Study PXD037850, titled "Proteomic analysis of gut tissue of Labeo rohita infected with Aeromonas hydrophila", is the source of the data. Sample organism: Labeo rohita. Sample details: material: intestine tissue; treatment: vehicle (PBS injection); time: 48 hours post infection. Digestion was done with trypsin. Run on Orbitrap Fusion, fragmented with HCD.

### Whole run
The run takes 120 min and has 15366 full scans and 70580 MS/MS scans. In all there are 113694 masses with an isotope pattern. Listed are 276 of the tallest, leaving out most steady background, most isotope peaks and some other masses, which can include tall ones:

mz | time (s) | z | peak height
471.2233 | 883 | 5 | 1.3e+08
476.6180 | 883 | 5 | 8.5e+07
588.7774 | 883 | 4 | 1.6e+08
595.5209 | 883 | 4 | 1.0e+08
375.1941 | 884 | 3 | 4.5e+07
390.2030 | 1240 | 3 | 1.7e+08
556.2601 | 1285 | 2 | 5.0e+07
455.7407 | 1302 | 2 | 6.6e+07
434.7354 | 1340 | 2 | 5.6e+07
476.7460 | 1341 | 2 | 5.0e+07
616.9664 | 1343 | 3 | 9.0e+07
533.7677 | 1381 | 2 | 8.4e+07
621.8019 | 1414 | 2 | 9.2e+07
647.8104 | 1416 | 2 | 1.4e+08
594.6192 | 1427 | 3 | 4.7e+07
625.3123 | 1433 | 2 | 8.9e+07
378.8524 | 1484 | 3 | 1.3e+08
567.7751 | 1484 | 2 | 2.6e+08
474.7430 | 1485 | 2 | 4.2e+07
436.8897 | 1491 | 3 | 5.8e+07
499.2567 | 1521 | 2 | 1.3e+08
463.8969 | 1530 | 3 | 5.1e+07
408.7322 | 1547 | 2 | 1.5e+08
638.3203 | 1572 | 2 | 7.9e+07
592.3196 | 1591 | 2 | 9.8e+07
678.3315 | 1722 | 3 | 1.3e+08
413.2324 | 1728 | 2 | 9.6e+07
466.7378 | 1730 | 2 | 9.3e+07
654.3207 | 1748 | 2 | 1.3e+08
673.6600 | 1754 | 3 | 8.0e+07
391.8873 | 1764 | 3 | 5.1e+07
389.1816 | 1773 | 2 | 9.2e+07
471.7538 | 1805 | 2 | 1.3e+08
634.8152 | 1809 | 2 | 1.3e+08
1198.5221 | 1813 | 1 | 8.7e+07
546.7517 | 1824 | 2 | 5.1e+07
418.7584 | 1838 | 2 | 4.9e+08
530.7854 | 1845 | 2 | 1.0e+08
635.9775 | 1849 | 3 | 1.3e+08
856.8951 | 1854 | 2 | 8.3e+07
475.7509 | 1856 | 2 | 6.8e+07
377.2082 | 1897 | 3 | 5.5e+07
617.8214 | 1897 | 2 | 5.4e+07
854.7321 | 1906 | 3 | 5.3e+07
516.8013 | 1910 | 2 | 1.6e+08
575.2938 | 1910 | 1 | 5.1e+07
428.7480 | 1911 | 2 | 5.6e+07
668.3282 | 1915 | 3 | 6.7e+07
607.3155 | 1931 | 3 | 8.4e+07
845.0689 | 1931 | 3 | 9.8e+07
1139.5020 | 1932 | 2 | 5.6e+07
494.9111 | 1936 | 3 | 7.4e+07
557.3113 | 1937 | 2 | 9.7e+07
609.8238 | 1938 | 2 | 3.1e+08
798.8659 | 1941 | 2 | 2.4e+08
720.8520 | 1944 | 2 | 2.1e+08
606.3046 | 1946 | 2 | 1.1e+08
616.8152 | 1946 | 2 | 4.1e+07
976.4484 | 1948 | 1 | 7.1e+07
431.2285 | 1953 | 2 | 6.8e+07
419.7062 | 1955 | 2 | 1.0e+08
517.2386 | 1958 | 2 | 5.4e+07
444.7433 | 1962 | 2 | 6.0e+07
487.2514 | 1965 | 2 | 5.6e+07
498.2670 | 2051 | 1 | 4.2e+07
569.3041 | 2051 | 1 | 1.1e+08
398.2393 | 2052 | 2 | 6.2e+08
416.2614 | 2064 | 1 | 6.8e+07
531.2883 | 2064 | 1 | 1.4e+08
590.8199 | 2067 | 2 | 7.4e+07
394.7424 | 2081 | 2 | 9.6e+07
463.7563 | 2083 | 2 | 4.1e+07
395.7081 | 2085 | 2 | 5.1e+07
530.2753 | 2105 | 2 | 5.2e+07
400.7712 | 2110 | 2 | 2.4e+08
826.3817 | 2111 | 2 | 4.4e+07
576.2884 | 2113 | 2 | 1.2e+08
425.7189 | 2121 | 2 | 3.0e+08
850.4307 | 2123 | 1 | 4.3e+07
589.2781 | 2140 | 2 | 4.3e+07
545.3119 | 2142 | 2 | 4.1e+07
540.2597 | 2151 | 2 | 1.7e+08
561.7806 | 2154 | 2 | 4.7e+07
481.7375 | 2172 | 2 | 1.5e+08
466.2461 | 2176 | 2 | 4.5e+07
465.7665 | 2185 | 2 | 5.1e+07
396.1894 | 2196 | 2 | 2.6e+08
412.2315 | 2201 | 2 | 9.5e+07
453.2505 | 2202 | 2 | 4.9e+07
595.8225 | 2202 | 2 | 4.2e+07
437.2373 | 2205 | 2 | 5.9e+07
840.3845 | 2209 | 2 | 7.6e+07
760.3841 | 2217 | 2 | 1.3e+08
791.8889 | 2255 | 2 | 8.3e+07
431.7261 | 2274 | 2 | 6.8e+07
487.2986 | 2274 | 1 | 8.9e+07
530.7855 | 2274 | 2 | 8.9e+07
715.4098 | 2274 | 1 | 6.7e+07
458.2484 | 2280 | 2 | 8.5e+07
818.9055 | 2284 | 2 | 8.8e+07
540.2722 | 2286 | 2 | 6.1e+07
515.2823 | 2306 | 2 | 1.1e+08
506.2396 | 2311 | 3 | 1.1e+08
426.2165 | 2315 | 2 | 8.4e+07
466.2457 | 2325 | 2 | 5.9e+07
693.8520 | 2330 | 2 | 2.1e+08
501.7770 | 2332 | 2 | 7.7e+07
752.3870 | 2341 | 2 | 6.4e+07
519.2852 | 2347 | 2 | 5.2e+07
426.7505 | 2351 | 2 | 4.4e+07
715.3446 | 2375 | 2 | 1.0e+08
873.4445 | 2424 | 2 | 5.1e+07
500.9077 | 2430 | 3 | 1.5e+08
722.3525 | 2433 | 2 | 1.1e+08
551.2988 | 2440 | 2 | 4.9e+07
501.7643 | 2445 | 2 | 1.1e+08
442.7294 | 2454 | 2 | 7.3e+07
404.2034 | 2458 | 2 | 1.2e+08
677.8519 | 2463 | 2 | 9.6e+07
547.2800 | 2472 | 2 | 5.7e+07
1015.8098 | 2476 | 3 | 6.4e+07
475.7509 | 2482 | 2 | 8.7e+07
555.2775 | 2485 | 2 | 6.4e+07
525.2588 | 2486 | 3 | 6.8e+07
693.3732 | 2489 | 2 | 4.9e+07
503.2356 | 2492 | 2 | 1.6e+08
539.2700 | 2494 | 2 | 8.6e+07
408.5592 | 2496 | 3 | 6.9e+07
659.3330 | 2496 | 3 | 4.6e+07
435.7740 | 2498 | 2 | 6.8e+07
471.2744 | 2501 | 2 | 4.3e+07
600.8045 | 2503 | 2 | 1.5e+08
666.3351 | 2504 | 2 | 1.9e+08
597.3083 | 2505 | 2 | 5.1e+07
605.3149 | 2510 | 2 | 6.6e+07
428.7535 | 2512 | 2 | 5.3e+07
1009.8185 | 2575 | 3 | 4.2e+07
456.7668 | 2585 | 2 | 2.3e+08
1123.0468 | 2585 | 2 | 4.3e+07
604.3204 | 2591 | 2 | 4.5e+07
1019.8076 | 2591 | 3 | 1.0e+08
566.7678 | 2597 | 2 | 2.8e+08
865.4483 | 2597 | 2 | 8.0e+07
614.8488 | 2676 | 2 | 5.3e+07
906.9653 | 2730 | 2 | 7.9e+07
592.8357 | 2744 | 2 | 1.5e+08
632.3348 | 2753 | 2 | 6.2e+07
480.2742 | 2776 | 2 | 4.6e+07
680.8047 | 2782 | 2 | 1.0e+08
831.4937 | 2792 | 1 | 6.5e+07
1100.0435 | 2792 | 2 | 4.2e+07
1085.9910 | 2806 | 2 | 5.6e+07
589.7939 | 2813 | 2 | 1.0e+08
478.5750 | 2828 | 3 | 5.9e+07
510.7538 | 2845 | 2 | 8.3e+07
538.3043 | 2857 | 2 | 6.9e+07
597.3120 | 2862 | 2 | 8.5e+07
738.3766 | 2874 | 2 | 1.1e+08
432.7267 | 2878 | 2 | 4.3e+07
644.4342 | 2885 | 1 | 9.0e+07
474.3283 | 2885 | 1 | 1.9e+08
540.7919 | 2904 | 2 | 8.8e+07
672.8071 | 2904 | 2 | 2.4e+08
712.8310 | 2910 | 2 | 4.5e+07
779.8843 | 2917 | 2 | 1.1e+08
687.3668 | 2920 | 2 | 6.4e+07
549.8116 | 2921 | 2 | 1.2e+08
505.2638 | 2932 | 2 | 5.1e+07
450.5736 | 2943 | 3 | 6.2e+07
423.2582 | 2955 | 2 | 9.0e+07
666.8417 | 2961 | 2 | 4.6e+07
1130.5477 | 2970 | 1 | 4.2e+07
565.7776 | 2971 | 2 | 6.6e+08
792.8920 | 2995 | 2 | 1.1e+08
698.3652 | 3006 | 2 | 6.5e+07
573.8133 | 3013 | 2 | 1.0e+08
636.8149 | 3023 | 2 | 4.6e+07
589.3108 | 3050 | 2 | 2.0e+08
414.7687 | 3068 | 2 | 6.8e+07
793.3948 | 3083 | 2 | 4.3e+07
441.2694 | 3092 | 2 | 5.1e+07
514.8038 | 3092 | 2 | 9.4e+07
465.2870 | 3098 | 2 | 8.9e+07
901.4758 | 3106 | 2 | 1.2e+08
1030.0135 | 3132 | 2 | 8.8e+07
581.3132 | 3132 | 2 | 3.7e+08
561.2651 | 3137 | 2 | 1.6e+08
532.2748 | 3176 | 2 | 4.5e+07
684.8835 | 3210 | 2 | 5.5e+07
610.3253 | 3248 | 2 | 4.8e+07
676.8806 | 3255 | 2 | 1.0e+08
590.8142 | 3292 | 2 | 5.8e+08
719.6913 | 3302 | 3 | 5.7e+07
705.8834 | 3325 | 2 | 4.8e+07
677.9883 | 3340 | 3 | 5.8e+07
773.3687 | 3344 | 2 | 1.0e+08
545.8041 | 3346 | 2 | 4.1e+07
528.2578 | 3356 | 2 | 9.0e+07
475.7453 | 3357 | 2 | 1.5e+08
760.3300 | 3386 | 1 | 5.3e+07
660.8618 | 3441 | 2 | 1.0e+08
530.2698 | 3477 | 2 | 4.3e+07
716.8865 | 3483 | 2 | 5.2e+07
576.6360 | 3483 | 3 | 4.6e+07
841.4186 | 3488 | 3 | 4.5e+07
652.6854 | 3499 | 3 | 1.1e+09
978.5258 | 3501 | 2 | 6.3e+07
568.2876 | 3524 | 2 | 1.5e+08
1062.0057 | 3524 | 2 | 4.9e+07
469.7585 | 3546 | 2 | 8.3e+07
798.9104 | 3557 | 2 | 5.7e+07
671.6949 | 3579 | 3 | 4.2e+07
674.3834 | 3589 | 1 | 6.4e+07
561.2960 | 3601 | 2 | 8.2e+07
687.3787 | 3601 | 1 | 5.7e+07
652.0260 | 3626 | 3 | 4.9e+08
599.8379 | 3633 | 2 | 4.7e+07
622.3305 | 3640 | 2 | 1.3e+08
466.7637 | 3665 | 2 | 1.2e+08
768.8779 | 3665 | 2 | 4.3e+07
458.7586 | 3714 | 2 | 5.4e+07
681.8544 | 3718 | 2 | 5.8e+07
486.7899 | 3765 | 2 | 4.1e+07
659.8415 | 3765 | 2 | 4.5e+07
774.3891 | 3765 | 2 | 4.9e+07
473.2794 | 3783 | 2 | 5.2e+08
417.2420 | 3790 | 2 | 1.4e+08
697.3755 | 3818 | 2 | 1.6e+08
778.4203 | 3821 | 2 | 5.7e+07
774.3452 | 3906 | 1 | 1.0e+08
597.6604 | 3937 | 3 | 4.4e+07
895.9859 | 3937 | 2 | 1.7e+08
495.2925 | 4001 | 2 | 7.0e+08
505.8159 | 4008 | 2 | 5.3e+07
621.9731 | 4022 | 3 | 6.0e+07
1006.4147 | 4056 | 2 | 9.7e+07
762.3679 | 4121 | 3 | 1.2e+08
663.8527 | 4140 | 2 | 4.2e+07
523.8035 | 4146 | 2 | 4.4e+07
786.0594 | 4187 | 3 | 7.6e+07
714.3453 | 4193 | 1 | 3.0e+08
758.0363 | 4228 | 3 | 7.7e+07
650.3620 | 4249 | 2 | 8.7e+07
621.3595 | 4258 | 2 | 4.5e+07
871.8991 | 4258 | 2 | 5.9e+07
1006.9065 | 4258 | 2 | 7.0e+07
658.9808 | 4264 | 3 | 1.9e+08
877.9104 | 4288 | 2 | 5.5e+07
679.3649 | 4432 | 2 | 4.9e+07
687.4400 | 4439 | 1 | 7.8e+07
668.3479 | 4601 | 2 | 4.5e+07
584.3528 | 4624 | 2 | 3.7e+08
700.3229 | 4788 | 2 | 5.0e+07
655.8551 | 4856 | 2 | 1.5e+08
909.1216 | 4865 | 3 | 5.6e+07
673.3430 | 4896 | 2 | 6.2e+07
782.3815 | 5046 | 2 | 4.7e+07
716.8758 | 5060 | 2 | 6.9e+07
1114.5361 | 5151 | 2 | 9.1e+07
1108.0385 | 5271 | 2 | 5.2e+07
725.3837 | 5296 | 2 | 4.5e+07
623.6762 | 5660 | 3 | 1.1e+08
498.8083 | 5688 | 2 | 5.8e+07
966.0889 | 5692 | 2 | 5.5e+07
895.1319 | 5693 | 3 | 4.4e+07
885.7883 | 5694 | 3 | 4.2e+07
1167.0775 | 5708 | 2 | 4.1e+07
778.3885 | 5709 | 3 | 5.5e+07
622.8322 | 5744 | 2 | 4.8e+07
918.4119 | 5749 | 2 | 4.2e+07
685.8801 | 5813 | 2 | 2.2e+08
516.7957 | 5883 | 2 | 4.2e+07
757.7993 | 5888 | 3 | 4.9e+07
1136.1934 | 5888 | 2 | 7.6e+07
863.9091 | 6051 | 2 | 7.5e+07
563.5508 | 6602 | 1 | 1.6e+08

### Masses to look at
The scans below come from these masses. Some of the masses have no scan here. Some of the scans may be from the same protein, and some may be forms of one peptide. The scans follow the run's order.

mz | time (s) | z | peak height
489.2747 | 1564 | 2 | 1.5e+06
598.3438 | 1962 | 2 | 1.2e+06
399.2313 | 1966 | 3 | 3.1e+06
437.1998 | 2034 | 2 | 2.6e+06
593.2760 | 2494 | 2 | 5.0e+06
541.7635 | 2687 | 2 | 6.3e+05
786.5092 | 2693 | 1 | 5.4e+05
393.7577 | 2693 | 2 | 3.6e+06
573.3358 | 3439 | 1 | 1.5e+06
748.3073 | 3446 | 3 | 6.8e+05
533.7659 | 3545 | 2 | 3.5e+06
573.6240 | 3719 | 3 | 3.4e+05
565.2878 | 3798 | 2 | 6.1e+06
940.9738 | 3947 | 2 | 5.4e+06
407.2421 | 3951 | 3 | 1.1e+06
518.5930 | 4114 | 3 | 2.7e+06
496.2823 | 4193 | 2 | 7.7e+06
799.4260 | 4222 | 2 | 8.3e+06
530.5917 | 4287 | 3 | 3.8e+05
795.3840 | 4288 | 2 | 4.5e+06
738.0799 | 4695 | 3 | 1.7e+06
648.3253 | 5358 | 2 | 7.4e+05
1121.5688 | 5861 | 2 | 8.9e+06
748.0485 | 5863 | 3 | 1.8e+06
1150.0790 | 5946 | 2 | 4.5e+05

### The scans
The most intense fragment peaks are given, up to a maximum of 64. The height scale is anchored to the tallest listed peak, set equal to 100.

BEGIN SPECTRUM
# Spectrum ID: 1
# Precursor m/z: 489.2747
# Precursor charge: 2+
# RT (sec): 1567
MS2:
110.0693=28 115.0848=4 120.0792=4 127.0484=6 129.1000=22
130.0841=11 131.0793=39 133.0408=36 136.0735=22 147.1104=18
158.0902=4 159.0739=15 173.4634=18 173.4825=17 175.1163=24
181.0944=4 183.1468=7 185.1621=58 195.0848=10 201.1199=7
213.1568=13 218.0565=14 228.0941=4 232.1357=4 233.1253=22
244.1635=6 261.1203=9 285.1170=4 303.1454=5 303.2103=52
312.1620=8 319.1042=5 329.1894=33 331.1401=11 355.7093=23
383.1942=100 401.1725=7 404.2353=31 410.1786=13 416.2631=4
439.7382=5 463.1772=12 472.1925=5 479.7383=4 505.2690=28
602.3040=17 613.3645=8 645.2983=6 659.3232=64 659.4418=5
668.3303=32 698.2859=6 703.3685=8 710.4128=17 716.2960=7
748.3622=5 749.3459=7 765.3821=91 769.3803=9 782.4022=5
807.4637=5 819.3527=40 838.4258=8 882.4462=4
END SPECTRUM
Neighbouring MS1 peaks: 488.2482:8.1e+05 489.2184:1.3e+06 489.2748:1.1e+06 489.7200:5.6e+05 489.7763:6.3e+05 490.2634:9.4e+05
Best hit: VLPYSDKR (confidence 95%)
From: Ubinuclein-2 (H4Q32_005544, A0ABQ8N2N6)
Explained peaks:
y1	175.1163
y2	303.2103
y4	505.2690
y5	668.3303
y6	765.3821
y6(2+)	383.1942
y7(2+)	439.7382
b2	213.1568
y1-NH3	158.0902
y6-NH3	748.3622
a2	185.1621
int. PYSD	463.1772
imm. Y	136.0735
Likely co-fragmented peptide: SAC(cam)GIC(cam)PGR, 2+, precursor 489.22. Ions: b2 159.0739, b3 319.1042, y3 329.1894, y5 602.3040, y6 659.3232, y7 819.3527

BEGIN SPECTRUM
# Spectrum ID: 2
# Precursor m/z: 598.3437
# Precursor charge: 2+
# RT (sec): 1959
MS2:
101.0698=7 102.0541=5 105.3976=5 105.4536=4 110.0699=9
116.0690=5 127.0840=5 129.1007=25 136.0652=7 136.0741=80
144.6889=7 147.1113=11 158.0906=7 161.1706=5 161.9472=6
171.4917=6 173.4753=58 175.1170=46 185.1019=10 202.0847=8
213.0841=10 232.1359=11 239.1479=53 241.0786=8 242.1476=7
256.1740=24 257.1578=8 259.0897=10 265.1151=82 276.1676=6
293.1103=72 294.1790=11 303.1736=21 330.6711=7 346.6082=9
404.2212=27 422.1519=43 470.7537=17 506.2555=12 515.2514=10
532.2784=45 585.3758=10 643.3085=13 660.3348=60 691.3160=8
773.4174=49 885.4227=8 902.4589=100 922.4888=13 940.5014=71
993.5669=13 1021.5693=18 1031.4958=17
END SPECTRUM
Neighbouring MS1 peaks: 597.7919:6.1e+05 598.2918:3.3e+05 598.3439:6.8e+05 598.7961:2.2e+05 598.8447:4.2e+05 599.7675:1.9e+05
Best hit: VRPEETPLVR (confidence 90%)
From: Ubinuclein-2 (H4Q32_005544, A0ABQ8N2N6)
Explained peaks:
y1	175.1170
y8	940.5014
y8(2+)	470.7537
b2	256.1740
b8	922.4888
y1-NH3	158.0906
y2-NH3	257.1578
b2-NH3	239.1479
imm. E	102.0541
Likely co-fragmented peptide: YEELQQTAGR, 2+, precursor 597.79. Ions: y2 232.1359, b2 293.1103, y3 303.1736, y4 404.2212, b3 422.1519, y5 532.2784, y6 660.3348, y7 773.4174, y8 902.4589, y9 1031.4958

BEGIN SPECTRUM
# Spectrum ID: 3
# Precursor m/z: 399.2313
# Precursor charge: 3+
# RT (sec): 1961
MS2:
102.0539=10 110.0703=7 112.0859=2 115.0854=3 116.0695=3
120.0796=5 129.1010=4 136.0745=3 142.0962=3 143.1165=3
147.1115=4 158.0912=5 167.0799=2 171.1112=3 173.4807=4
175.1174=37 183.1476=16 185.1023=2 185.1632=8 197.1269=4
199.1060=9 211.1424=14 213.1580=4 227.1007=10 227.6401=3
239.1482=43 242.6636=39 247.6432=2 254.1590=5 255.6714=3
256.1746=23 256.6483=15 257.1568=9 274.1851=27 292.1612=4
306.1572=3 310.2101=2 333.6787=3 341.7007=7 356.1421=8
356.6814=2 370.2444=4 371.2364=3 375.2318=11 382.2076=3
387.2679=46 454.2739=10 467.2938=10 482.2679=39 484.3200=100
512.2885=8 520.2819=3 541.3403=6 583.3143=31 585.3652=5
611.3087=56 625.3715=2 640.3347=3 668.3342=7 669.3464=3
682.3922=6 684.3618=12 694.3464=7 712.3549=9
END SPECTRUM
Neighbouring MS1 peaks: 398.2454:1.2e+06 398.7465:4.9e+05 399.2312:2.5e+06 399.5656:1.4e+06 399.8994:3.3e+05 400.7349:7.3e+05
Best hit: VRPEETPLVR (confidence 99%)
From: Ubinuclein-2 (H4Q32_005544, A0ABQ8N2N6)
Explained peaks:
y1	175.1174
y2	274.1851
y3	387.2679
y4	484.3200
y4(2+)	242.6636
y5	585.3652
b2	256.1746
b4	482.2679
b5	611.3087
b5(2+)	306.1572
b6	712.3549
b6(2+)	356.6814
y1-NH3	158.0912
y2-NH3	257.1568
y3-NH3	370.2444
y4-NH3	467.2938
b2-NH3	239.1482
b2-NH3(2+)	120.0796
b6-H2O	694.3464
a4	454.2739
a5	583.3143
a6	684.3618
int. TP-CO	171.1112
int. PL-CO	183.1476
int. LV-CO	185.1632
int. TP	199.1060
int. PL	211.1424
int. LV	213.1580
int. PE	227.1007
int. RP	254.1590
int. PLV	310.2101
int. PEE	356.1421
imm. E	102.0539
imm. R-NH3	112.0859

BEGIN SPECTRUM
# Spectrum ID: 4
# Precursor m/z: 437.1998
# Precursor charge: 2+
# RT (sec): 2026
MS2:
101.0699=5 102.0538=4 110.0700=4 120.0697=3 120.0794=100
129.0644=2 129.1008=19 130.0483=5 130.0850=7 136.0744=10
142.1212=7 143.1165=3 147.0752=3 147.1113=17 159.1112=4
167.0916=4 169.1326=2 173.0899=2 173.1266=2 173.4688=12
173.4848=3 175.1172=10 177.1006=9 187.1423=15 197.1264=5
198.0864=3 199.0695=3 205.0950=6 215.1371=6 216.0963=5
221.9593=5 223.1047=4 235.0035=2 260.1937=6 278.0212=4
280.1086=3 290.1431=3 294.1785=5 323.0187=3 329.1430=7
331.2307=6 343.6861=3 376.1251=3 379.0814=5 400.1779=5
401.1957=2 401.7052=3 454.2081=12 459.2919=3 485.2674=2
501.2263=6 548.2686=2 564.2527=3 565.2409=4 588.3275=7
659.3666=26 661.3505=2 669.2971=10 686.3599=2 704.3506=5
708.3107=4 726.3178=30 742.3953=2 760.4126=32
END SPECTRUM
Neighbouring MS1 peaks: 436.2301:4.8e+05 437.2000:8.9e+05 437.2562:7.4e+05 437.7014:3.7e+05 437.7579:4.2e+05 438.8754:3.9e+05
Best hit: FGSQC(cam)FK (confidence 99%)
From: Ladderlectin (H4Q32_005527, A0ABQ8N228)
Explained peaks:
y1	147.1113
y2	294.1785
y3	454.2081
y5	669.2971
y6	726.3178
b2	205.0950
y1-H2O	129.1008
y1-NH3	130.0850
y4-H2O	564.2527
y4-NH3	565.2409
y6-H2O	708.3107
a2	177.1006
int. SQ-H2O	198.0864
int. SQ	216.0963
int. SQC(cam)	376.1251
imm. Q	101.0699
imm. F	120.0794

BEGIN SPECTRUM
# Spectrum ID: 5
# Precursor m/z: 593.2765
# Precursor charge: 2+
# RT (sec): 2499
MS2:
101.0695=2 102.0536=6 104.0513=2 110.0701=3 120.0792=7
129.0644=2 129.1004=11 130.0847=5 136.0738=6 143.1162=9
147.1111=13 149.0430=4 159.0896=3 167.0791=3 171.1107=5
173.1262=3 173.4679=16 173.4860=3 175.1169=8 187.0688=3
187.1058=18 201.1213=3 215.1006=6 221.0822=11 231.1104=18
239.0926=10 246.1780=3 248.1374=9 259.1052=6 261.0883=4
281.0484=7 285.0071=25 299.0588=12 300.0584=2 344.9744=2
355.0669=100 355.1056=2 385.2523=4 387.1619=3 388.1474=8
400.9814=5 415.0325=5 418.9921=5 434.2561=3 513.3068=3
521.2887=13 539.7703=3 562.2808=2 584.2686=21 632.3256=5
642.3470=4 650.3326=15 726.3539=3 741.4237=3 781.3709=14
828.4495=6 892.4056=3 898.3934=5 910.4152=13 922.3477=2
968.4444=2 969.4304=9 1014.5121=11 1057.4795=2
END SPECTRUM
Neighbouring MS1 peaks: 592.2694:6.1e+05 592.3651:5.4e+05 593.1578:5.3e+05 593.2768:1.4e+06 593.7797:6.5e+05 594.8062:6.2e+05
Best hit: QFEMESSTVK (confidence 99%)
From: Ubinuclein-2 (H4Q32_005544, A0ABQ8N2N6)
Explained peaks:
y1	147.1111
y2	246.1780
y4	434.2561
y5	521.2887
y6	650.3326
y7	781.3709
y8	910.4152
y9	1057.4795
y1-H2O	129.1004
y1-NH3	130.0847
y6-H2O	632.3256
y8-H2O	892.4056
b2-NH3	259.1052
b3-H2O	387.1619
b3-NH3	388.1474
b8-H2O	922.3477
a1	101.0695
a2	248.1374
precursor-H2O(2+)	584.2686
imm. E	102.0536
imm. M	104.0513
imm. F	120.0792

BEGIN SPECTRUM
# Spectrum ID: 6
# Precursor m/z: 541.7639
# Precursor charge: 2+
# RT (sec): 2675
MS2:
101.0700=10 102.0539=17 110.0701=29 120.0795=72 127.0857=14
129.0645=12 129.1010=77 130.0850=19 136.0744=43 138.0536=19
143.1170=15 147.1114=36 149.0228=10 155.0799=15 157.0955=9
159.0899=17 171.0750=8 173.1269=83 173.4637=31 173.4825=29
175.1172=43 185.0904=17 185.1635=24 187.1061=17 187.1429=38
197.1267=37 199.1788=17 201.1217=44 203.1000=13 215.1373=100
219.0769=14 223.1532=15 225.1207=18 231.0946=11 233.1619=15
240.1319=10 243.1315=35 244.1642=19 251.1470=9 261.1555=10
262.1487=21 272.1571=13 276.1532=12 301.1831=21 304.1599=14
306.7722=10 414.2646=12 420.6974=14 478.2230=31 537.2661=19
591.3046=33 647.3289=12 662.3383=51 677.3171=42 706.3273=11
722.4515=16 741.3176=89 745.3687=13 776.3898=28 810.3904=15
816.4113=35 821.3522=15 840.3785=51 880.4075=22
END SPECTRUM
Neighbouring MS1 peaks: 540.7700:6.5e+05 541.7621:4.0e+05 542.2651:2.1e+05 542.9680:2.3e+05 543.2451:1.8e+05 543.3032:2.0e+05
Best hit: ELVGM(ox)NFEK (confidence 98%)
From: Ubinuclein-2 (H4Q32_005544, A0ABQ8N2N6)
Explained peaks:
y1	147.1114
y2	276.1532
y4	537.2661
y6	741.3176
y7	840.3785
y7(2+)	420.6974
b2	243.1315
y1-H2O	129.1010
y1-NH3	130.0850
y6-CH4SO	677.3171
y7-CH4SO	776.3898
b2-H2O	225.1207
a1	102.0539
a2	215.1373
imm. F	120.0795
Likely co-fragmented peptide: SLAM(ox)ALSESR, 2+, precursor 540.77. Ions: y1 175.1172, b2 201.1217, y2 262.1487, b3 272.1571, y4 478.2230, y5 591.3046, y6 662.3383, y8 880.4075

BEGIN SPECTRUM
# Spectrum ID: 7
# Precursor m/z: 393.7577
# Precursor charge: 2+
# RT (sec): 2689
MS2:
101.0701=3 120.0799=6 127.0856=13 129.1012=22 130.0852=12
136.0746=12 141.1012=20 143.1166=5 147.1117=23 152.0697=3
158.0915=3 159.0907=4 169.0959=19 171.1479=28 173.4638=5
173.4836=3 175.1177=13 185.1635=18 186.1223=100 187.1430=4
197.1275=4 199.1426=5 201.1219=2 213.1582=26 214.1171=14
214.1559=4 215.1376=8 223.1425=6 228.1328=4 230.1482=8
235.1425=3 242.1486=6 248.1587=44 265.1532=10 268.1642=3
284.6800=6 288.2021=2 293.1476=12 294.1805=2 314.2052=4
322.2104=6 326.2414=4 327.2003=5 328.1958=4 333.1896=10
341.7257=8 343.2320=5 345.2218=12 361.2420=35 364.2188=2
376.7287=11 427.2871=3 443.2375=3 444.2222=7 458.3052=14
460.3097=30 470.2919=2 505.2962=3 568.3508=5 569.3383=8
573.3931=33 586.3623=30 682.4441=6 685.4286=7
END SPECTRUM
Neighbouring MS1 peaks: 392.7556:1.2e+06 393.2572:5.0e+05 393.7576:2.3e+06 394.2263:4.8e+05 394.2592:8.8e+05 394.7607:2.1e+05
Best hit: NVLVLTK (confidence 99%)
From: Ubinuclein-2 (H4Q32_005544, A0ABQ8N2N6)
Explained peaks:
y1	147.1117
y2	248.1587
y3	361.2420
y4	460.3097
y5	573.3931
b2	214.1171
b3	327.2003
y1-H2O	129.1012
y1-NH3	130.0852
y2-H2O	230.1482
y3-H2O	343.2320
a2	186.1223
int. VL-CO	185.1635
int. LT-CO	187.1430
int. LT-H2O	197.1275
int. VL	213.1582
int. LT	215.1376
int. VLT	314.2052
int. LVL	326.2414
int. LVLT	427.2871
Likely co-fragmented peptide: VVQIGLR, 2+, precursor 392.76. Ions: y1 175.1177, b2 199.1426, y2 288.2021, y3 345.2218, y4 458.3052, y5 586.3623, y6 685.4286

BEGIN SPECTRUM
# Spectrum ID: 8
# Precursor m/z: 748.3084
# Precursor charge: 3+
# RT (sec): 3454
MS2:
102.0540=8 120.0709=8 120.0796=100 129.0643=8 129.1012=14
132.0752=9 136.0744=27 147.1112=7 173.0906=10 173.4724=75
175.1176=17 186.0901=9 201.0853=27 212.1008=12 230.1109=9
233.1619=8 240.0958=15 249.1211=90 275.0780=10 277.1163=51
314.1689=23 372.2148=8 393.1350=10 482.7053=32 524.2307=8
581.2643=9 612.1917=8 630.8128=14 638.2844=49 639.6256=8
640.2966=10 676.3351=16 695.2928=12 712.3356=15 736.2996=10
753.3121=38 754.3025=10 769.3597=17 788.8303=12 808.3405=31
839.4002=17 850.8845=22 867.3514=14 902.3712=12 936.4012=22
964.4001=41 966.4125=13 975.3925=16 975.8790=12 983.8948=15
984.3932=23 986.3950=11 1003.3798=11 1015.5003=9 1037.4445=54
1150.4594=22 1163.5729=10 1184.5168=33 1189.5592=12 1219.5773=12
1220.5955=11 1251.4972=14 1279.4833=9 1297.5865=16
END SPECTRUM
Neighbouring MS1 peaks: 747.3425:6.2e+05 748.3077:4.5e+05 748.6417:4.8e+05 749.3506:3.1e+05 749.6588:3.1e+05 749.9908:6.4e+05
Best hit: FEYNDWHTGEPNN(deam)GGGYER (confidence 99%)
From: Ladderlectin (H4Q32_005527, A0ABQ8N228)
Explained peaks:
y1	175.1176
y5	581.2643
y6	638.2844
y7	753.3121
y8	867.3514
y9	964.4001
y9(2+)	482.7053
y16(2+)	902.3712
y17(2+)	983.8948
b2	277.1163
b9	1150.4594
b10	1279.4833
a2	249.1211
a10	1251.4972
int. PN	212.1008
int. YND	393.1350
imm. E	102.0540
imm. F	120.0796
imm. Y	136.0744
y17(2+) isotope	984.3932

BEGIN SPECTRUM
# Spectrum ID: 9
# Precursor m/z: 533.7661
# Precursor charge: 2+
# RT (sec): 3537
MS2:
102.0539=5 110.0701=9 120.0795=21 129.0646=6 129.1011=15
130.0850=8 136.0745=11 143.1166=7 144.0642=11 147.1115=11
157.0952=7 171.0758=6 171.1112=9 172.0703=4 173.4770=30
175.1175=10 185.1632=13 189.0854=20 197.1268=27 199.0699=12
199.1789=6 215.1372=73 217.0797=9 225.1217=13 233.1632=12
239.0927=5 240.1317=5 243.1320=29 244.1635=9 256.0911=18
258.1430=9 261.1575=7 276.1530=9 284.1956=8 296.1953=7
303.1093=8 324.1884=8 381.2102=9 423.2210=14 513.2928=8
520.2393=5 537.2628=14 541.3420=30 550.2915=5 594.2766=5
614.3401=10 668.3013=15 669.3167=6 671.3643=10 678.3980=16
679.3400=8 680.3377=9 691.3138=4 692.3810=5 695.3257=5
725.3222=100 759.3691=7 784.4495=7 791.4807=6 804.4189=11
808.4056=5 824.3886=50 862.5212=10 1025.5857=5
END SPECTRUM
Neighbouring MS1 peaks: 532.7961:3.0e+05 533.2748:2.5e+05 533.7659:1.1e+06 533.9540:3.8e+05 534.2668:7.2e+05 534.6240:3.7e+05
Relative to scan 6, the neutral mass is about 16.00 Da lighter. Recurring here: scan 6's b2, y1, y2 and y4. Shifted by that mass: that scan's y6 to 725.3222, y7 to 824.3886.
Best hit: ELVGMNFEK (confidence 99%)
From: Ubinuclein-2 (H4Q32_005544, A0ABQ8N2N6)
Explained peaks:
y1	147.1115
y2	276.1530
y3	423.2210
y4	537.2628
y5	668.3013
y6	725.3222
y7	824.3886
b2	243.1320
y1-H2O	129.1011
y1-NH3	130.0850
y2-H2O	258.1430
y4-NH3	520.2393
b2-H2O	225.1217
b3-H2O	324.1884
b4-H2O	381.2102
a1	102.0539
a2	215.1372
int. VG	157.0952
int. GMN	303.1093
imm. F	120.0795

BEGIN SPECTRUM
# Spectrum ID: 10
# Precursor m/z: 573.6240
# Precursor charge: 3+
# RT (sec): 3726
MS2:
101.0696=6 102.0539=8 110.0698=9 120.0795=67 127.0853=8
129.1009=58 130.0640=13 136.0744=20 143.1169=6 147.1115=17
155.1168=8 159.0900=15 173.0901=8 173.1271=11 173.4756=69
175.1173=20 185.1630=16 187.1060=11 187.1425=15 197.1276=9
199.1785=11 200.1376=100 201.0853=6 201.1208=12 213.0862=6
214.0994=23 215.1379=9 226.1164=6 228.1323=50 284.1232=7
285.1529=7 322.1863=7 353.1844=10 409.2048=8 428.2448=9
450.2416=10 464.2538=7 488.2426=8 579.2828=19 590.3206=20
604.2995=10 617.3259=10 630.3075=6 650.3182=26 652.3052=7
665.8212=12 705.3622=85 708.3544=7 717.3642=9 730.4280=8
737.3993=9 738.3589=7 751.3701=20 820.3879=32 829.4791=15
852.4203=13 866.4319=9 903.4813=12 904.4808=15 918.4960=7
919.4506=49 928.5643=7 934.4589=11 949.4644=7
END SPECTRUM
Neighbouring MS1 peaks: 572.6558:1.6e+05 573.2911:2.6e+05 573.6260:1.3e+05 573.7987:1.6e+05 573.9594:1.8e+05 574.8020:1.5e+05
Best hit: KIYNAFETTAEQFR isolated at M+1 (confidence 99%)
From: Ubinuclein-2 (H4Q32_005544, A0ABQ8N2N6)
Explained peaks:
y1	175.1173
y2	322.1863
y3	450.2416
y4	579.2828
y5	650.3182
y6	751.3701
y7	852.4203
b5	590.3206
b6	737.3993
b7	866.4319
b8-H2O	949.4644
imm. Q	101.0696
imm. E	102.0539
imm. F	120.0795
imm. Y	136.0744

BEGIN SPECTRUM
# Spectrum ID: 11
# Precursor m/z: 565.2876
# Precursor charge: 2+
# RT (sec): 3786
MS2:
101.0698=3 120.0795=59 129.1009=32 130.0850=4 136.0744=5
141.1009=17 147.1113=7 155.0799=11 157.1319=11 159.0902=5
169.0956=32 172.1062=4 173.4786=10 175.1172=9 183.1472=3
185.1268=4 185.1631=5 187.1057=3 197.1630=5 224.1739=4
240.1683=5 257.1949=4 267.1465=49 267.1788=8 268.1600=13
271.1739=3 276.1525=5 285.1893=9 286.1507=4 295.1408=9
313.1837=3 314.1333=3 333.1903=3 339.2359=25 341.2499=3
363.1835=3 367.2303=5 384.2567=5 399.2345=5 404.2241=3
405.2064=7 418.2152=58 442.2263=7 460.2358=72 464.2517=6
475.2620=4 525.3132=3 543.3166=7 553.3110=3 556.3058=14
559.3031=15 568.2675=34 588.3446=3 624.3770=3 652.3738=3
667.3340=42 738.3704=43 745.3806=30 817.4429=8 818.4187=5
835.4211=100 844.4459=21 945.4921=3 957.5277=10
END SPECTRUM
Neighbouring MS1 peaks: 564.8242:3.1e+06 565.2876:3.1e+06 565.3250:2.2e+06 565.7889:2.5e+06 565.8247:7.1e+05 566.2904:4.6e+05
Best hit: FFPAVYTER (confidence 99%)
From: Ubinuclein-2 (H4Q32_005544, A0ABQ8N2N6)
Explained peaks:
y1	175.1172
y3	405.2064
y4	568.2675
y5	667.3340
y6	738.3704
y7	835.4211
y7(2+)	418.2152
b2	295.1408
y2-H2O	286.1507
a2	267.1465
int. PA-CO	141.1009
int. PA	169.0956
imm. F	120.0795
imm. Y	136.0744
Likely co-fragmented peptide: ALQASALAAWK, 2+, precursor 565.32. Ions: y1 147.1113, b2 185.1268, b3 313.1837, y2 333.1903, y3 404.2241, y4 475.2620, y5 588.3446, y8 817.4429

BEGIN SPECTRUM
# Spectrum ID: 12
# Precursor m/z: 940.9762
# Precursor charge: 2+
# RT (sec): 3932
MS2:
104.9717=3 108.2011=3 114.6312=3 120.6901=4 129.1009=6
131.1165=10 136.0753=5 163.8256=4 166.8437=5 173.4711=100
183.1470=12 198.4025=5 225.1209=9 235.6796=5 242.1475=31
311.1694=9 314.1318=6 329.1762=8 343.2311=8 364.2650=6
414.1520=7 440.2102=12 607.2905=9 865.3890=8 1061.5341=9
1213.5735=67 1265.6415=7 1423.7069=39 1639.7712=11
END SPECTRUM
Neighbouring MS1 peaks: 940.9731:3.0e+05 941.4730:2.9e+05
Best hit: LQSEPIPENWDTQPVK (confidence 90%)
From: Ubinuclein-2 (H4Q32_005544, A0ABQ8N2N6)
Explained peaks:
y3	343.2311
y10	1213.5735
y10(2+)	607.2905
y12	1423.7069
y14	1639.7712
b2	242.1475
b3	329.1762
y1-H2O	129.1009
b2-NH3	225.1209
b3-H2O	311.1694
b4-H2O	440.2102
int. SEP	314.1318

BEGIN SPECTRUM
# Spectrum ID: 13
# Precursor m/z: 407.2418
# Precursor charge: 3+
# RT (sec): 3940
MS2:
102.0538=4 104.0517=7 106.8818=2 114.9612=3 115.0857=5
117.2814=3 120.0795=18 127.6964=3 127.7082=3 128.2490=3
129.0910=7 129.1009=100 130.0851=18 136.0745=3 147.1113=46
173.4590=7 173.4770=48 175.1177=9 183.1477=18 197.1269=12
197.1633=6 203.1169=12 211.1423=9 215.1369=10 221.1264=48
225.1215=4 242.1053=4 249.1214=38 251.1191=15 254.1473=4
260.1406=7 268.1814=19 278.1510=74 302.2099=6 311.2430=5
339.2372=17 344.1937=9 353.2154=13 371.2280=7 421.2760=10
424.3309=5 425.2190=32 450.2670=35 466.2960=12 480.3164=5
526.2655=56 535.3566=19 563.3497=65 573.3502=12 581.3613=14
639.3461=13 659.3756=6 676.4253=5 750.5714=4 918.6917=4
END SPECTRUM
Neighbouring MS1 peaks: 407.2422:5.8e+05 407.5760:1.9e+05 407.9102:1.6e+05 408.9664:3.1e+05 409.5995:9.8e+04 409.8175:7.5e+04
Best hit: ELKPIITFMK (confidence 99%)
From: Ubinuclein-2 (H4Q32_005544, A0ABQ8N2N6)
Explained peaks:
y1	147.1113
y2	278.1510
y3	425.2190
y4	526.2655
y5	639.3461
b3	371.2280
b5	581.3613
y1-H2O	129.1009
y1-NH3	130.0851
y2-H2O	260.1406
b2-H2O	225.1215
b3-H2O	353.2154
b4-H2O	450.2670
b5-H2O	563.3497
a1	102.0538
a2	215.1369
int. PI-CO	183.1477
int. PI	211.1423
int. TF-CO	221.1264
int. TF	249.1214
int. LKP	339.2372
imm. M	104.0517
imm. F	120.0795

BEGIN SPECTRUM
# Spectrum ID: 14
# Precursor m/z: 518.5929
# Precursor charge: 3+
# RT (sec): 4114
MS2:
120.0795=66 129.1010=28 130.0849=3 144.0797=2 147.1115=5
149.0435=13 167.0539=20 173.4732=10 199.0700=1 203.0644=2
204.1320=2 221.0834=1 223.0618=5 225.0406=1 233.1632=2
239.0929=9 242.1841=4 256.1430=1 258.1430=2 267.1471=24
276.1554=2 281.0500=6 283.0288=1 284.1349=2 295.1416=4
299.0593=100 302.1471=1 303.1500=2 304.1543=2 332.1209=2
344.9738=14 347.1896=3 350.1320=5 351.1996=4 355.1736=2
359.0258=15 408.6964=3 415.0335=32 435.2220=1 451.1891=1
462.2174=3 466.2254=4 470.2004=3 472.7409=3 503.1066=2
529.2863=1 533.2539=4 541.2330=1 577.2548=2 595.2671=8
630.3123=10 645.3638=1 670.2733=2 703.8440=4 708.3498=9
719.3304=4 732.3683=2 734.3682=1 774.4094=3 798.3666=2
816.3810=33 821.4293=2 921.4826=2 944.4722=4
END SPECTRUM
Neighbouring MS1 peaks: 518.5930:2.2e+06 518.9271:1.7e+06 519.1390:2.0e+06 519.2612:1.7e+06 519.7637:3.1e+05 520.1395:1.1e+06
Best hit: FFSDLKPWADAEK (confidence 99%)
From: Ladderlectin (H4Q32_005527, A0ABQ8N228)
Explained peaks:
y1	147.1115
y2	276.1554
y3	347.1896
y4	462.2174
y5	533.2539
y6	719.3304
y7	816.3810
y7(2+)	408.6964
y8	944.4722
y8(2+)	472.7409
y9(2+)	529.2863
y11(2+)	630.3123
y12(2+)	703.8440
b2	295.1416
y1-H2O	129.1010
y1-NH3	130.0849
y2-H2O	258.1430
y7-H2O	798.3666
a2	267.1471
int. FSD-H2O	332.1209
int. FSD	350.1320
int. PWA	355.1736
int. PWAD	470.2004
int. PWADA	541.2330
int. PWADAE	670.2733
imm. F	120.0795

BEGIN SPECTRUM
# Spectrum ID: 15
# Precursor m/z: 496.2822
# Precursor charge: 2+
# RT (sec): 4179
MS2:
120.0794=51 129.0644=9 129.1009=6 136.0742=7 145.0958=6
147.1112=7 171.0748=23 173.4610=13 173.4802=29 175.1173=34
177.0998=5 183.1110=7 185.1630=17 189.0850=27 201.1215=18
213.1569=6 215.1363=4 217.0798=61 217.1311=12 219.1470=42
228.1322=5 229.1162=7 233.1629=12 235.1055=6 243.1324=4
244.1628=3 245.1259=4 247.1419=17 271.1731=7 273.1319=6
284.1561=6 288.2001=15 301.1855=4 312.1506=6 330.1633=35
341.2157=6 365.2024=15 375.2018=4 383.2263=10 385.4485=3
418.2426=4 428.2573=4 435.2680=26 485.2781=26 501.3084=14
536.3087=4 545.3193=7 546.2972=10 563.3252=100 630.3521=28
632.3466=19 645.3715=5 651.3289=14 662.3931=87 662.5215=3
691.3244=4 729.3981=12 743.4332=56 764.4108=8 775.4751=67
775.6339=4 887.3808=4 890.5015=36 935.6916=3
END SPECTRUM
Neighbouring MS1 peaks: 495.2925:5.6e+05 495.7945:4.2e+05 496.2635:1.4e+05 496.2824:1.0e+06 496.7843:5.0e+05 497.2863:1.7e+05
Best hit: TDLVQFIR (confidence 99%)
From: Ubinuclein-2 (H4Q32_005544, A0ABQ8N2N6)
Explained peaks:
y1	175.1173
y2	288.2001
y3	435.2680
y4	563.3252
y5	662.3931
y6	775.4751
y7	890.5015
b2	217.0798
b3	330.1633
y2-NH3	271.1731
y3-NH3	418.2426
y4-NH3	546.2972
y5-NH3	645.3715
b3-H2O	312.1506
a2	189.0850
int. LV-CO	185.1630
int. DL-CO	201.1215
int. LV	213.1569
int. VQ	228.1322
int. DL	229.1162
int. LVQ	341.2157
int. VQF	375.2018
imm. F	120.0794

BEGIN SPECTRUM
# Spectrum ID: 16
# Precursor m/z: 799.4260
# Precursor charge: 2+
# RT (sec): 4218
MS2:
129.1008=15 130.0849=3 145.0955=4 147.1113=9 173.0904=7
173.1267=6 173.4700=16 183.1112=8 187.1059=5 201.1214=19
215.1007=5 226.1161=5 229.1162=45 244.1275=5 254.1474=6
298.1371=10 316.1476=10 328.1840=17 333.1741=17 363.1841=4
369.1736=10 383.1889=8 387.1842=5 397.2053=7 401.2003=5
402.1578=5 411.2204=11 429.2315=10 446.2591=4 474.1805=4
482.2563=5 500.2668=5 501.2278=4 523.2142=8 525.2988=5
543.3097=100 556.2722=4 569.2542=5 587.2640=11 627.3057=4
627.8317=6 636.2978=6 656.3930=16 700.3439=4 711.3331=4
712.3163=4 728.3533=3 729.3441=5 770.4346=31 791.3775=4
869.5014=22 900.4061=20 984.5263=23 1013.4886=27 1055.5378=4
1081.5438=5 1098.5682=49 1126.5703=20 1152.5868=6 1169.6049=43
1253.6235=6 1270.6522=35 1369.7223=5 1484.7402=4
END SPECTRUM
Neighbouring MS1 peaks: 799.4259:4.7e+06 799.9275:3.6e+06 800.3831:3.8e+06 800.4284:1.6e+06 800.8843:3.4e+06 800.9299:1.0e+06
Best hit: IDVTANDVNLPLGEK (confidence 99%)
From: Ubinuclein-2 (H4Q32_005544, A0ABQ8N2N6)
Explained peaks:
y1	147.1113
y3	333.1741
y4	446.2591
y5	543.3097
y6	656.3930
y7	770.4346
y8	869.5014
y9	984.5263
y10	1098.5682
y11	1169.6049
y12	1270.6522
y13	1369.7223
y14	1484.7402
b2	229.1162
b3	328.1840
b4	429.2315
b5	500.2668
b10	1055.5378
b11	1152.5868
y1-H2O	129.1008
y1-NH3	130.0849
y3-NH3	316.1476
y5-H2O	525.2988
y10-NH3	1081.5438
y12-NH3	1253.6235
b4-H2O	411.2204
b5-H2O	482.2563
a2	201.1214
int. TA-CO	145.0955
int. TA	173.0904
int. DV-CO	187.1059
int. DV	215.1007
int. DVTA	387.1842
int. PLGE	397.2053
int. TAND	402.1578

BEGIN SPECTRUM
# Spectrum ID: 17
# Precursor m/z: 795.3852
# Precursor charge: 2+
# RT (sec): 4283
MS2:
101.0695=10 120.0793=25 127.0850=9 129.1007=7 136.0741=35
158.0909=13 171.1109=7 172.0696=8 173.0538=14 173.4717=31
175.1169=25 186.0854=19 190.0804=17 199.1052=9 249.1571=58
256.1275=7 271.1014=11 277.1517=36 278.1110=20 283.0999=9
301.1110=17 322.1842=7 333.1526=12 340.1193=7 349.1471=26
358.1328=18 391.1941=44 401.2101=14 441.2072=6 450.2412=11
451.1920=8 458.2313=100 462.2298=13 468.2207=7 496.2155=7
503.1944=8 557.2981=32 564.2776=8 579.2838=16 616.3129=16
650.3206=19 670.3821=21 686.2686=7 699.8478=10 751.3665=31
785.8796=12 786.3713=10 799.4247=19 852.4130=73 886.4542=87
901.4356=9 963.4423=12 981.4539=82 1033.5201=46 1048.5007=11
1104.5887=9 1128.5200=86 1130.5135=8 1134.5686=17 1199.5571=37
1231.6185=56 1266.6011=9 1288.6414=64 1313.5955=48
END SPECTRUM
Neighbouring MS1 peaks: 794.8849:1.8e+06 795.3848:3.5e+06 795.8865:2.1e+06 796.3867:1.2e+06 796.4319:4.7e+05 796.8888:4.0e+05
Best hit: IYNAFETTAEQFR (confidence 99%)
From: Ubinuclein-2 (H4Q32_005544, A0ABQ8N2N6)
Explained peaks:
y1	175.1169
y2	322.1842
y3	450.2412
y4	579.2838
y5	650.3206
y6	751.3665
y7	852.4130
y8	981.4539
y9	1128.5200
y10	1199.5571
y11	1313.5955
b2	277.1517
b3	391.1941
b4	462.2298
y1-NH3	158.0909
y8-H2O	963.4423
a2	249.1571
precursor-H2O(2+)	786.3713
int. NA	186.0854
int. YN	278.1110
int. NAF	333.1526
int. YNA	349.1471
int. YNAF	496.2155
imm. Q	101.0695
imm. F	120.0793
imm. Y	136.0741
Likely co-fragmented peptide: DGQGPTFSELVGPER, 2+, precursor 794.88. Ions: b2 173.0538, b3 301.1110, b4 358.1328, y3 401.2101, y4 458.2313, y5 557.2981, y6 670.3821, y7 799.4247, y8 886.4542, y9 1033.5201, y10 1134.5686, y11 1231.6185, y12 1288.6414

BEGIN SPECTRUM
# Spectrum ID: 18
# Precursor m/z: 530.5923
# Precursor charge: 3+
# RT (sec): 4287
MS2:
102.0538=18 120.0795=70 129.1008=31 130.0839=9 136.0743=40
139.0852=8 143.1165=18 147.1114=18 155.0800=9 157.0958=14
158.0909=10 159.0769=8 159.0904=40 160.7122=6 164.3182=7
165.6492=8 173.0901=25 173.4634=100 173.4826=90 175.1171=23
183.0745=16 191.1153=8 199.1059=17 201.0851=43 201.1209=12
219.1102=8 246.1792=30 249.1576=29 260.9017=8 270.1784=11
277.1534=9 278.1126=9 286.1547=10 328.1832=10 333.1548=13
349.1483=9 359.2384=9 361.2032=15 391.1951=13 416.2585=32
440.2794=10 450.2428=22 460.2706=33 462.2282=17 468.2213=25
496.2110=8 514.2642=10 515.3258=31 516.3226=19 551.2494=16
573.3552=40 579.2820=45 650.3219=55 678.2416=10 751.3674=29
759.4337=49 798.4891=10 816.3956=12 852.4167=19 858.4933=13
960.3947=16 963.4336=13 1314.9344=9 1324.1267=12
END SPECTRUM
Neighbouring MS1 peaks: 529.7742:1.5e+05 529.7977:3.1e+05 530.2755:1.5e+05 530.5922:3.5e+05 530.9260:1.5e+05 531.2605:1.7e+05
Same neutral mass as scan 17, in a different charge state and at about the same time. The peaks in common include scan 17's b3, b4, y1, y3, y4, y5, y6 and y7.
Best hit: IYNAFETTAEQFR (confidence 99%)
From: Ubinuclein-2 (H4Q32_005544, A0ABQ8N2N6)
Explained peaks:
y1	175.1171
y3	450.2428
y4	579.2820
y5	650.3219
y6	751.3674
y7	852.4167
b2	277.1534
b3	391.1951
b4	462.2282
y1-NH3	158.0909
a2	249.1576
int. NAF	333.1548
int. YNA	349.1483
imm. E	102.0538
imm. F	120.0795
imm. Y	136.0743
Likely co-fragmented peptide: HSGSVTFDEIVGIAR, 3+, precursor 529.94. Ions: y3 359.2384, y4 416.2585, y5 515.3258, b9 960.3947

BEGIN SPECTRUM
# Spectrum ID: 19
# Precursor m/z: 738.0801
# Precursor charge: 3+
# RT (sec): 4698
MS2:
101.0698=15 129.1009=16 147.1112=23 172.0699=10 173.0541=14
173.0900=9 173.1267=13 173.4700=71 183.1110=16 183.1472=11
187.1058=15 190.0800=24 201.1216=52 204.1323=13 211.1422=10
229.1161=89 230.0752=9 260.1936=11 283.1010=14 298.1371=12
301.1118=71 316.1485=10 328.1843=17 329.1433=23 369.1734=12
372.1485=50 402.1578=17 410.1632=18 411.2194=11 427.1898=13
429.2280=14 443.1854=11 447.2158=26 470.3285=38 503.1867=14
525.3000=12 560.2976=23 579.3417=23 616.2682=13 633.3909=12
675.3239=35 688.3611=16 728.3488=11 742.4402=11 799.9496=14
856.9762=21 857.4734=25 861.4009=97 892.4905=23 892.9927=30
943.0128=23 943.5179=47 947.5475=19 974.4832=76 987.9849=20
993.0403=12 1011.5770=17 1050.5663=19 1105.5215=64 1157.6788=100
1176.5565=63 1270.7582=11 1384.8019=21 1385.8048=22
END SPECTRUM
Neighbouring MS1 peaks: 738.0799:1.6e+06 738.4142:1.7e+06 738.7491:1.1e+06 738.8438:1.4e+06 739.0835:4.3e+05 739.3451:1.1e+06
Relative to scan 16, the neutral mass is about 614.38 Da heavier. The peaks in common include that scan's b2, b3, b4 and y1. Shifted by that mass: scan 16's y3 to 947.5475 (y8 here), y5 to 1157.6788 (y10 here), y6 to 1270.7582 (y11 here), y7 to 1384.8019 (y12 here).
Best hit: IDVTANDVNLPLGEKYPLIK (confidence 99%)
From: Ubinuclein-2 (H4Q32_005544, A0ABQ8N2N6)
Explained peaks:
y1	147.1112
y2	260.1936
y4	470.3285
y5	633.3909
y8	947.5475
y10	1157.6788
y10(2+)	579.3417
y11	1270.7582
y12	1384.8019
y13(2+)	742.4402
y14(2+)	799.9496
y15(2+)	856.9762
y16(2+)	892.4905
y17(2+)	943.0128
b2	229.1161
b3	328.1843
b4	429.2280
y1-H2O	129.1009
b4-H2O	411.2194
a2	201.1216
int. DVT-H2O	298.1371
int. DVT	316.1485
int. NDV	329.1433
int. TAND	402.1578
int. NDVN	443.1854
int. PLGEK	525.3000
int. PLGEKY	688.3611
y15(2+) isotope	857.4734
y16(2+) isotope	892.9927
y17(2+) isotope	943.5179
y12 isotope	1385.8048
Likely co-fragmented peptide: DGQAMLWDLNEGK, 2+, precursor 738.84. Ions: b2 173.0541, y2 204.1323, b3 301.1118, b4 372.1485, y4 447.2158, b5 503.1867, y5 560.2976, b6 616.2682, y6 675.3239, y7 861.4009, y8 974.4832, y9 1105.5215, y10 1176.5565

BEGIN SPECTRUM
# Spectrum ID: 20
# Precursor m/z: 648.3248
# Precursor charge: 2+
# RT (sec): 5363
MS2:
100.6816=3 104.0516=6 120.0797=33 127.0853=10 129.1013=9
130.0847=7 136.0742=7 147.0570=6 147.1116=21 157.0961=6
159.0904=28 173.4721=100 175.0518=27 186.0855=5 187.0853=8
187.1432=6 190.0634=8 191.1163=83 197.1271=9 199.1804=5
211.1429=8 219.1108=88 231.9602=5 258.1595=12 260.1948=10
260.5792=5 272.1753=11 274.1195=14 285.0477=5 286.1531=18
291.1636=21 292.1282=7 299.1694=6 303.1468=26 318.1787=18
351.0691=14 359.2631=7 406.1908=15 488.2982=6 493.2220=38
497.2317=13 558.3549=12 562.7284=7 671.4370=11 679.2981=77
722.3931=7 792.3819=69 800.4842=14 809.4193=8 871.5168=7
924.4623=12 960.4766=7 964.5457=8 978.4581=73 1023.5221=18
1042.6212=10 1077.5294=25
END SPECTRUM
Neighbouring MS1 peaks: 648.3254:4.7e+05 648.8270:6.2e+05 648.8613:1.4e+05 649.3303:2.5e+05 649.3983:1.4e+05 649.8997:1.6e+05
Best hit: AFVWLWSDGSK (confidence 99%)
From: Ladderlectin (H4Q32_005527, A0ABQ8N228)
Explained peaks:
y1	147.1116
y3	291.1636
y4	406.1908
y5	493.2220
y6	679.2981
y7	792.3819
y8	978.4581
y9	1077.5294
b2	219.1108
b3	318.1787
y1-H2O	129.1013
y1-NH3	130.0847
a2	191.1163
int. VW-CO	258.1595
int. VW	286.1531
imm. F	120.0797
imm. W	159.0904

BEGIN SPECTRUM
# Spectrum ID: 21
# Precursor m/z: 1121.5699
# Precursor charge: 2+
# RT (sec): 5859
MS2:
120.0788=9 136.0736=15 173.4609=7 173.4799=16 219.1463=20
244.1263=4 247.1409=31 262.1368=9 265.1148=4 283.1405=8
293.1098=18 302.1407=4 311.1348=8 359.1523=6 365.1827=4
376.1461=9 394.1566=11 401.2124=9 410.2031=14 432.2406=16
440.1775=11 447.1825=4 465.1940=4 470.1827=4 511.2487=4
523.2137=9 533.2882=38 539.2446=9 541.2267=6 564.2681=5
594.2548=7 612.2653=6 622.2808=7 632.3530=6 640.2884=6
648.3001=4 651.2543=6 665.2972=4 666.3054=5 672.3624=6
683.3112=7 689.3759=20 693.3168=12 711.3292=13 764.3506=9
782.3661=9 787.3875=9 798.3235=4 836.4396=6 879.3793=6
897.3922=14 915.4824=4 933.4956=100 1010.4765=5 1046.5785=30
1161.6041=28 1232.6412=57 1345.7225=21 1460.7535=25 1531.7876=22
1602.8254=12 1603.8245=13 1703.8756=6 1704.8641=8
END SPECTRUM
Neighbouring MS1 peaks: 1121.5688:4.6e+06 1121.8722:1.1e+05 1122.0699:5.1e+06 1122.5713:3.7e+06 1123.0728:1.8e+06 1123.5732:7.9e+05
Best hit: VFYETAADIADLPFGVTGLDK (confidence 99%)
From: Ubinuclein-2 (H4Q32_005544, A0ABQ8N2N6)
Explained peaks:
y2	262.1368
y4	432.2406
y5	533.2882
y6	632.3530
y7	689.3759
y8	836.4396
y9	933.4956
y10	1046.5785
y11	1161.6041
y12	1232.6412
y13	1345.7225
y14	1460.7535
y15	1531.7876
y16	1602.8254
y17	1703.8756
b2	247.1409
b3	410.2031
b4	539.2446
b5	640.2884
b6	711.3292
b7	782.3661
b8	897.3922
b9	1010.4765
y2-H2O	244.1263
y9-H2O	915.4824
b5-H2O	622.2808
b6-H2O	693.3168
b7-H2O	764.3506
b8-H2O	879.3793
a2	219.1463
a4	511.2487
int. YE-CO	265.1148
int. FY-CO	283.1405
int. YE	293.1098
int. FY	311.1348
int. TAAD	359.1523
int. YET-H2O	376.1461
int. YET	394.1566
int. PFGV	401.2124
int. FYE	440.1775
int. YETA	465.1940
int. FYET	541.2267
imm. F	120.0788
imm. Y	136.0736
y16 isotope	1603.8245

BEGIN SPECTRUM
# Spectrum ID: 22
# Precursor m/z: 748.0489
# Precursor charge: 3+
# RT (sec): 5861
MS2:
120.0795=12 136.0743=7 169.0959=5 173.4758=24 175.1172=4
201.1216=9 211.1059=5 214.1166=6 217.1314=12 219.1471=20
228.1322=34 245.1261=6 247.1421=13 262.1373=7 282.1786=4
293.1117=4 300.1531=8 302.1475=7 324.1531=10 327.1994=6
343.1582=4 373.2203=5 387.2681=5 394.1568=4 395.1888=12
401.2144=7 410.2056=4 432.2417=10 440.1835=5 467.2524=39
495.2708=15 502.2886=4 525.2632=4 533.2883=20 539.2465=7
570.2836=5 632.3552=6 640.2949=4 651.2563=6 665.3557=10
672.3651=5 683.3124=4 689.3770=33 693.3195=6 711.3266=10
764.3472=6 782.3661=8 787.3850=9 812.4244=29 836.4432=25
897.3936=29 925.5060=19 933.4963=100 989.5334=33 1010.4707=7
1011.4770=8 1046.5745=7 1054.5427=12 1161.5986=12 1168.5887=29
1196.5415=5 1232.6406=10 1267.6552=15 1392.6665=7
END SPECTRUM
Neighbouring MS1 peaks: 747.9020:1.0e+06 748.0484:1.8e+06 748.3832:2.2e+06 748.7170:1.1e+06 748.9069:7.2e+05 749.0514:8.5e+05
The same neutral mass as scan 21, in a different charge state and at about the same time. The peaks in common include that scan's y5, y6, y7, y8, y9, y10, y11 and y12.
Best hit: VFYETAADIADLPFGVTGLDK (confidence 99%)
From: Ubinuclein-2 (H4Q32_005544, A0ABQ8N2N6)
Explained peaks:
y2	262.1373
y4	432.2417
y5	533.2883
y6	632.3552
y7	689.3770
y8	836.4432
y9	933.4963
y9(2+)	467.2524
y10	1046.5745
y11	1161.5986
y12	1232.6406
b2	247.1421
b3	410.2056
b4	539.2465
b5	640.2949
b6	711.3266
b7	782.3661
b8	897.3936
b9	1010.4707
b11	1196.5415
b6-H2O	693.3195
a2	219.1471
int. VT	201.1216
int. PF-CO	217.1314
int. PF	245.1261
int. YE	293.1117
int. ADI	300.1531
int. PFG	302.1475
int. YET	394.1568
int. PFGV	401.2144
imm. F	120.0795
imm. Y	136.0743
b9 isotope	1011.4770

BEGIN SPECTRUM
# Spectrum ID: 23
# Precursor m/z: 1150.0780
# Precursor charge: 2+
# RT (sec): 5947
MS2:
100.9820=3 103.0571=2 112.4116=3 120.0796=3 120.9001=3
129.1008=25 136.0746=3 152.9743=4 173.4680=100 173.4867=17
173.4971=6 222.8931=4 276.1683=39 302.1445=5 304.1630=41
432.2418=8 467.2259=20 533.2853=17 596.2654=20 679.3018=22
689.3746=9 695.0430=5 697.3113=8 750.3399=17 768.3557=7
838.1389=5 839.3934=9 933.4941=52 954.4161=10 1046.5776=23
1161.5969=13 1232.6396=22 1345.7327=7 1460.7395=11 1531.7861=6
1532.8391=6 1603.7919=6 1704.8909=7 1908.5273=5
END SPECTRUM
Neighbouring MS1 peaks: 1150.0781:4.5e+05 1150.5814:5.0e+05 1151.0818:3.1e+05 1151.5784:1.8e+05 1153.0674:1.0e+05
Relative to scan 21, the neutral mass is about 57.02 Da heavier. The peaks in common include scan 21's y7, y9, y10, y11, y12, y13, y14 and y15. Shifted by that mass: scan 21's b2 to 304.1630, b3 to 467.2259, b4 to 596.2654, b5 to 697.3113, b6 to 768.3557.
Best hit: (cam)-VFYETAADIADLPFGVTGLDK (confidence 75%)
From: Ubinuclein-2 (H4Q32_005544, A0ABQ8N2N6), if the peptide is right
Explained peaks:
y4	432.2418
y5	533.2853
y7	689.3746
y9	933.4941
y10	1046.5776
y11	1161.5969
y12	1232.6396
y13	1345.7327
y14	1460.7395
y15	1531.7861
b2	304.1630
b3	467.2259
b4	596.2654
b5	697.3113
b6	768.3557
b7	839.3934
b8	954.4161
b5-H2O	679.3018
b6-H2O	750.3399
a1	129.1008
a2	276.1683
int. PFG	302.1445
imm. F	120.0796
imm. Y	136.0746

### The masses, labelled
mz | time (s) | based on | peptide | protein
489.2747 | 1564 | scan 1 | VLPYSDKR | Ubinuclein-2 (A0ABQ8N2N6)
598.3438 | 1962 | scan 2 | VRPEETPLVR | Ubinuclein-2 (A0ABQ8N2N6)
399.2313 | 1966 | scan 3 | VRPEETPLVR | Ubinuclein-2 (A0ABQ8N2N6)
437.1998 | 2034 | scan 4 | FGSQC(cam)FK | Ladderlectin (A0ABQ8N228)
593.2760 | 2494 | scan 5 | QFEMESSTVK | Ubinuclein-2 (A0ABQ8N2N6)
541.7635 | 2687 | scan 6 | ELVGM(ox)NFEK | Ubinuclein-2 (A0ABQ8N2N6)
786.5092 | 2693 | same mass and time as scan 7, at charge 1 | NVLVLTK | Ubinuclein-2 (A0ABQ8N2N6)
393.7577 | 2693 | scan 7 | NVLVLTK | Ubinuclein-2 (A0ABQ8N2N6)
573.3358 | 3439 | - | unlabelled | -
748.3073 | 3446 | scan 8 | FEYNDWHTGEPNN(deam)GGGYER | Ladderlectin (A0ABQ8N228)
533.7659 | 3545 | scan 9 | ELVGMNFEK | Ubinuclein-2 (A0ABQ8N2N6)
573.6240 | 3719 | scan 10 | KIYNAFETTAEQFR isolated at M+1 | Ubinuclein-2 (A0ABQ8N2N6)
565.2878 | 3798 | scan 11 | FFPAVYTER | Ubinuclein-2 (A0ABQ8N2N6)
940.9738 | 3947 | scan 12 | LQSEPIPENWDTQPVK | Ubinuclein-2 (A0ABQ8N2N6)
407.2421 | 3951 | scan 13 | ELKPIITFMK | Ubinuclein-2 (A0ABQ8N2N6)
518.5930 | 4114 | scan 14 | FFSDLKPWADAEK | Ladderlectin (A0ABQ8N228)
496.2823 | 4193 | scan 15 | TDLVQFIR | Ubinuclein-2 (A0ABQ8N2N6)
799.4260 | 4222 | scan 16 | IDVTANDVNLPLGEK | Ubinuclein-2 (A0ABQ8N2N6)
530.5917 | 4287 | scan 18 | IYNAFETTAEQFR | Ubinuclein-2 (A0ABQ8N2N6)
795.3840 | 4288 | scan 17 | IYNAFETTAEQFR | Ubinuclein-2 (A0ABQ8N2N6)
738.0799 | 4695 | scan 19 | IDVTANDVNLPLGEKYPLIK | Ubinuclein-2 (A0ABQ8N2N6)
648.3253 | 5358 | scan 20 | AFVWLWSDGSK | Ladderlectin (A0ABQ8N228)
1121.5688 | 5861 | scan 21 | VFYETAADIADLPFGVTGLDK | Ubinuclein-2 (A0ABQ8N2N6)
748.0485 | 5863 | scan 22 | VFYETAADIADLPFGVTGLDK | Ubinuclein-2 (A0ABQ8N2N6)
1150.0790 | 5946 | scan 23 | (cam)-VFYETAADIADLPFGVTGLDK (uncertain) | Ubinuclein-2 (A0ABQ8N2N6), if the peptide is right

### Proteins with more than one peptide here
- Scans 1, 2, 3, 5, 6, 7, 9, 10, 11, 12, 13, 15, 16, 17, 18, 19, 21 and 22: 14 peptides of Ubinuclein-2 (H4Q32_005544, A0ABQ8N2N6). These scans cover residues 814-820, 874-894, 917-934, 974-987, 1011-1020, 1058-1082 and 1128-1174 of its 1206 residues. Scan 23 may belong here too.
- Scans 4, 8, 14 and 20: 4 peptides of Ladderlectin (H4Q32_005527, A0ABQ8N228). These scans cover residues 36-55 and 100-129 of its 178 residues.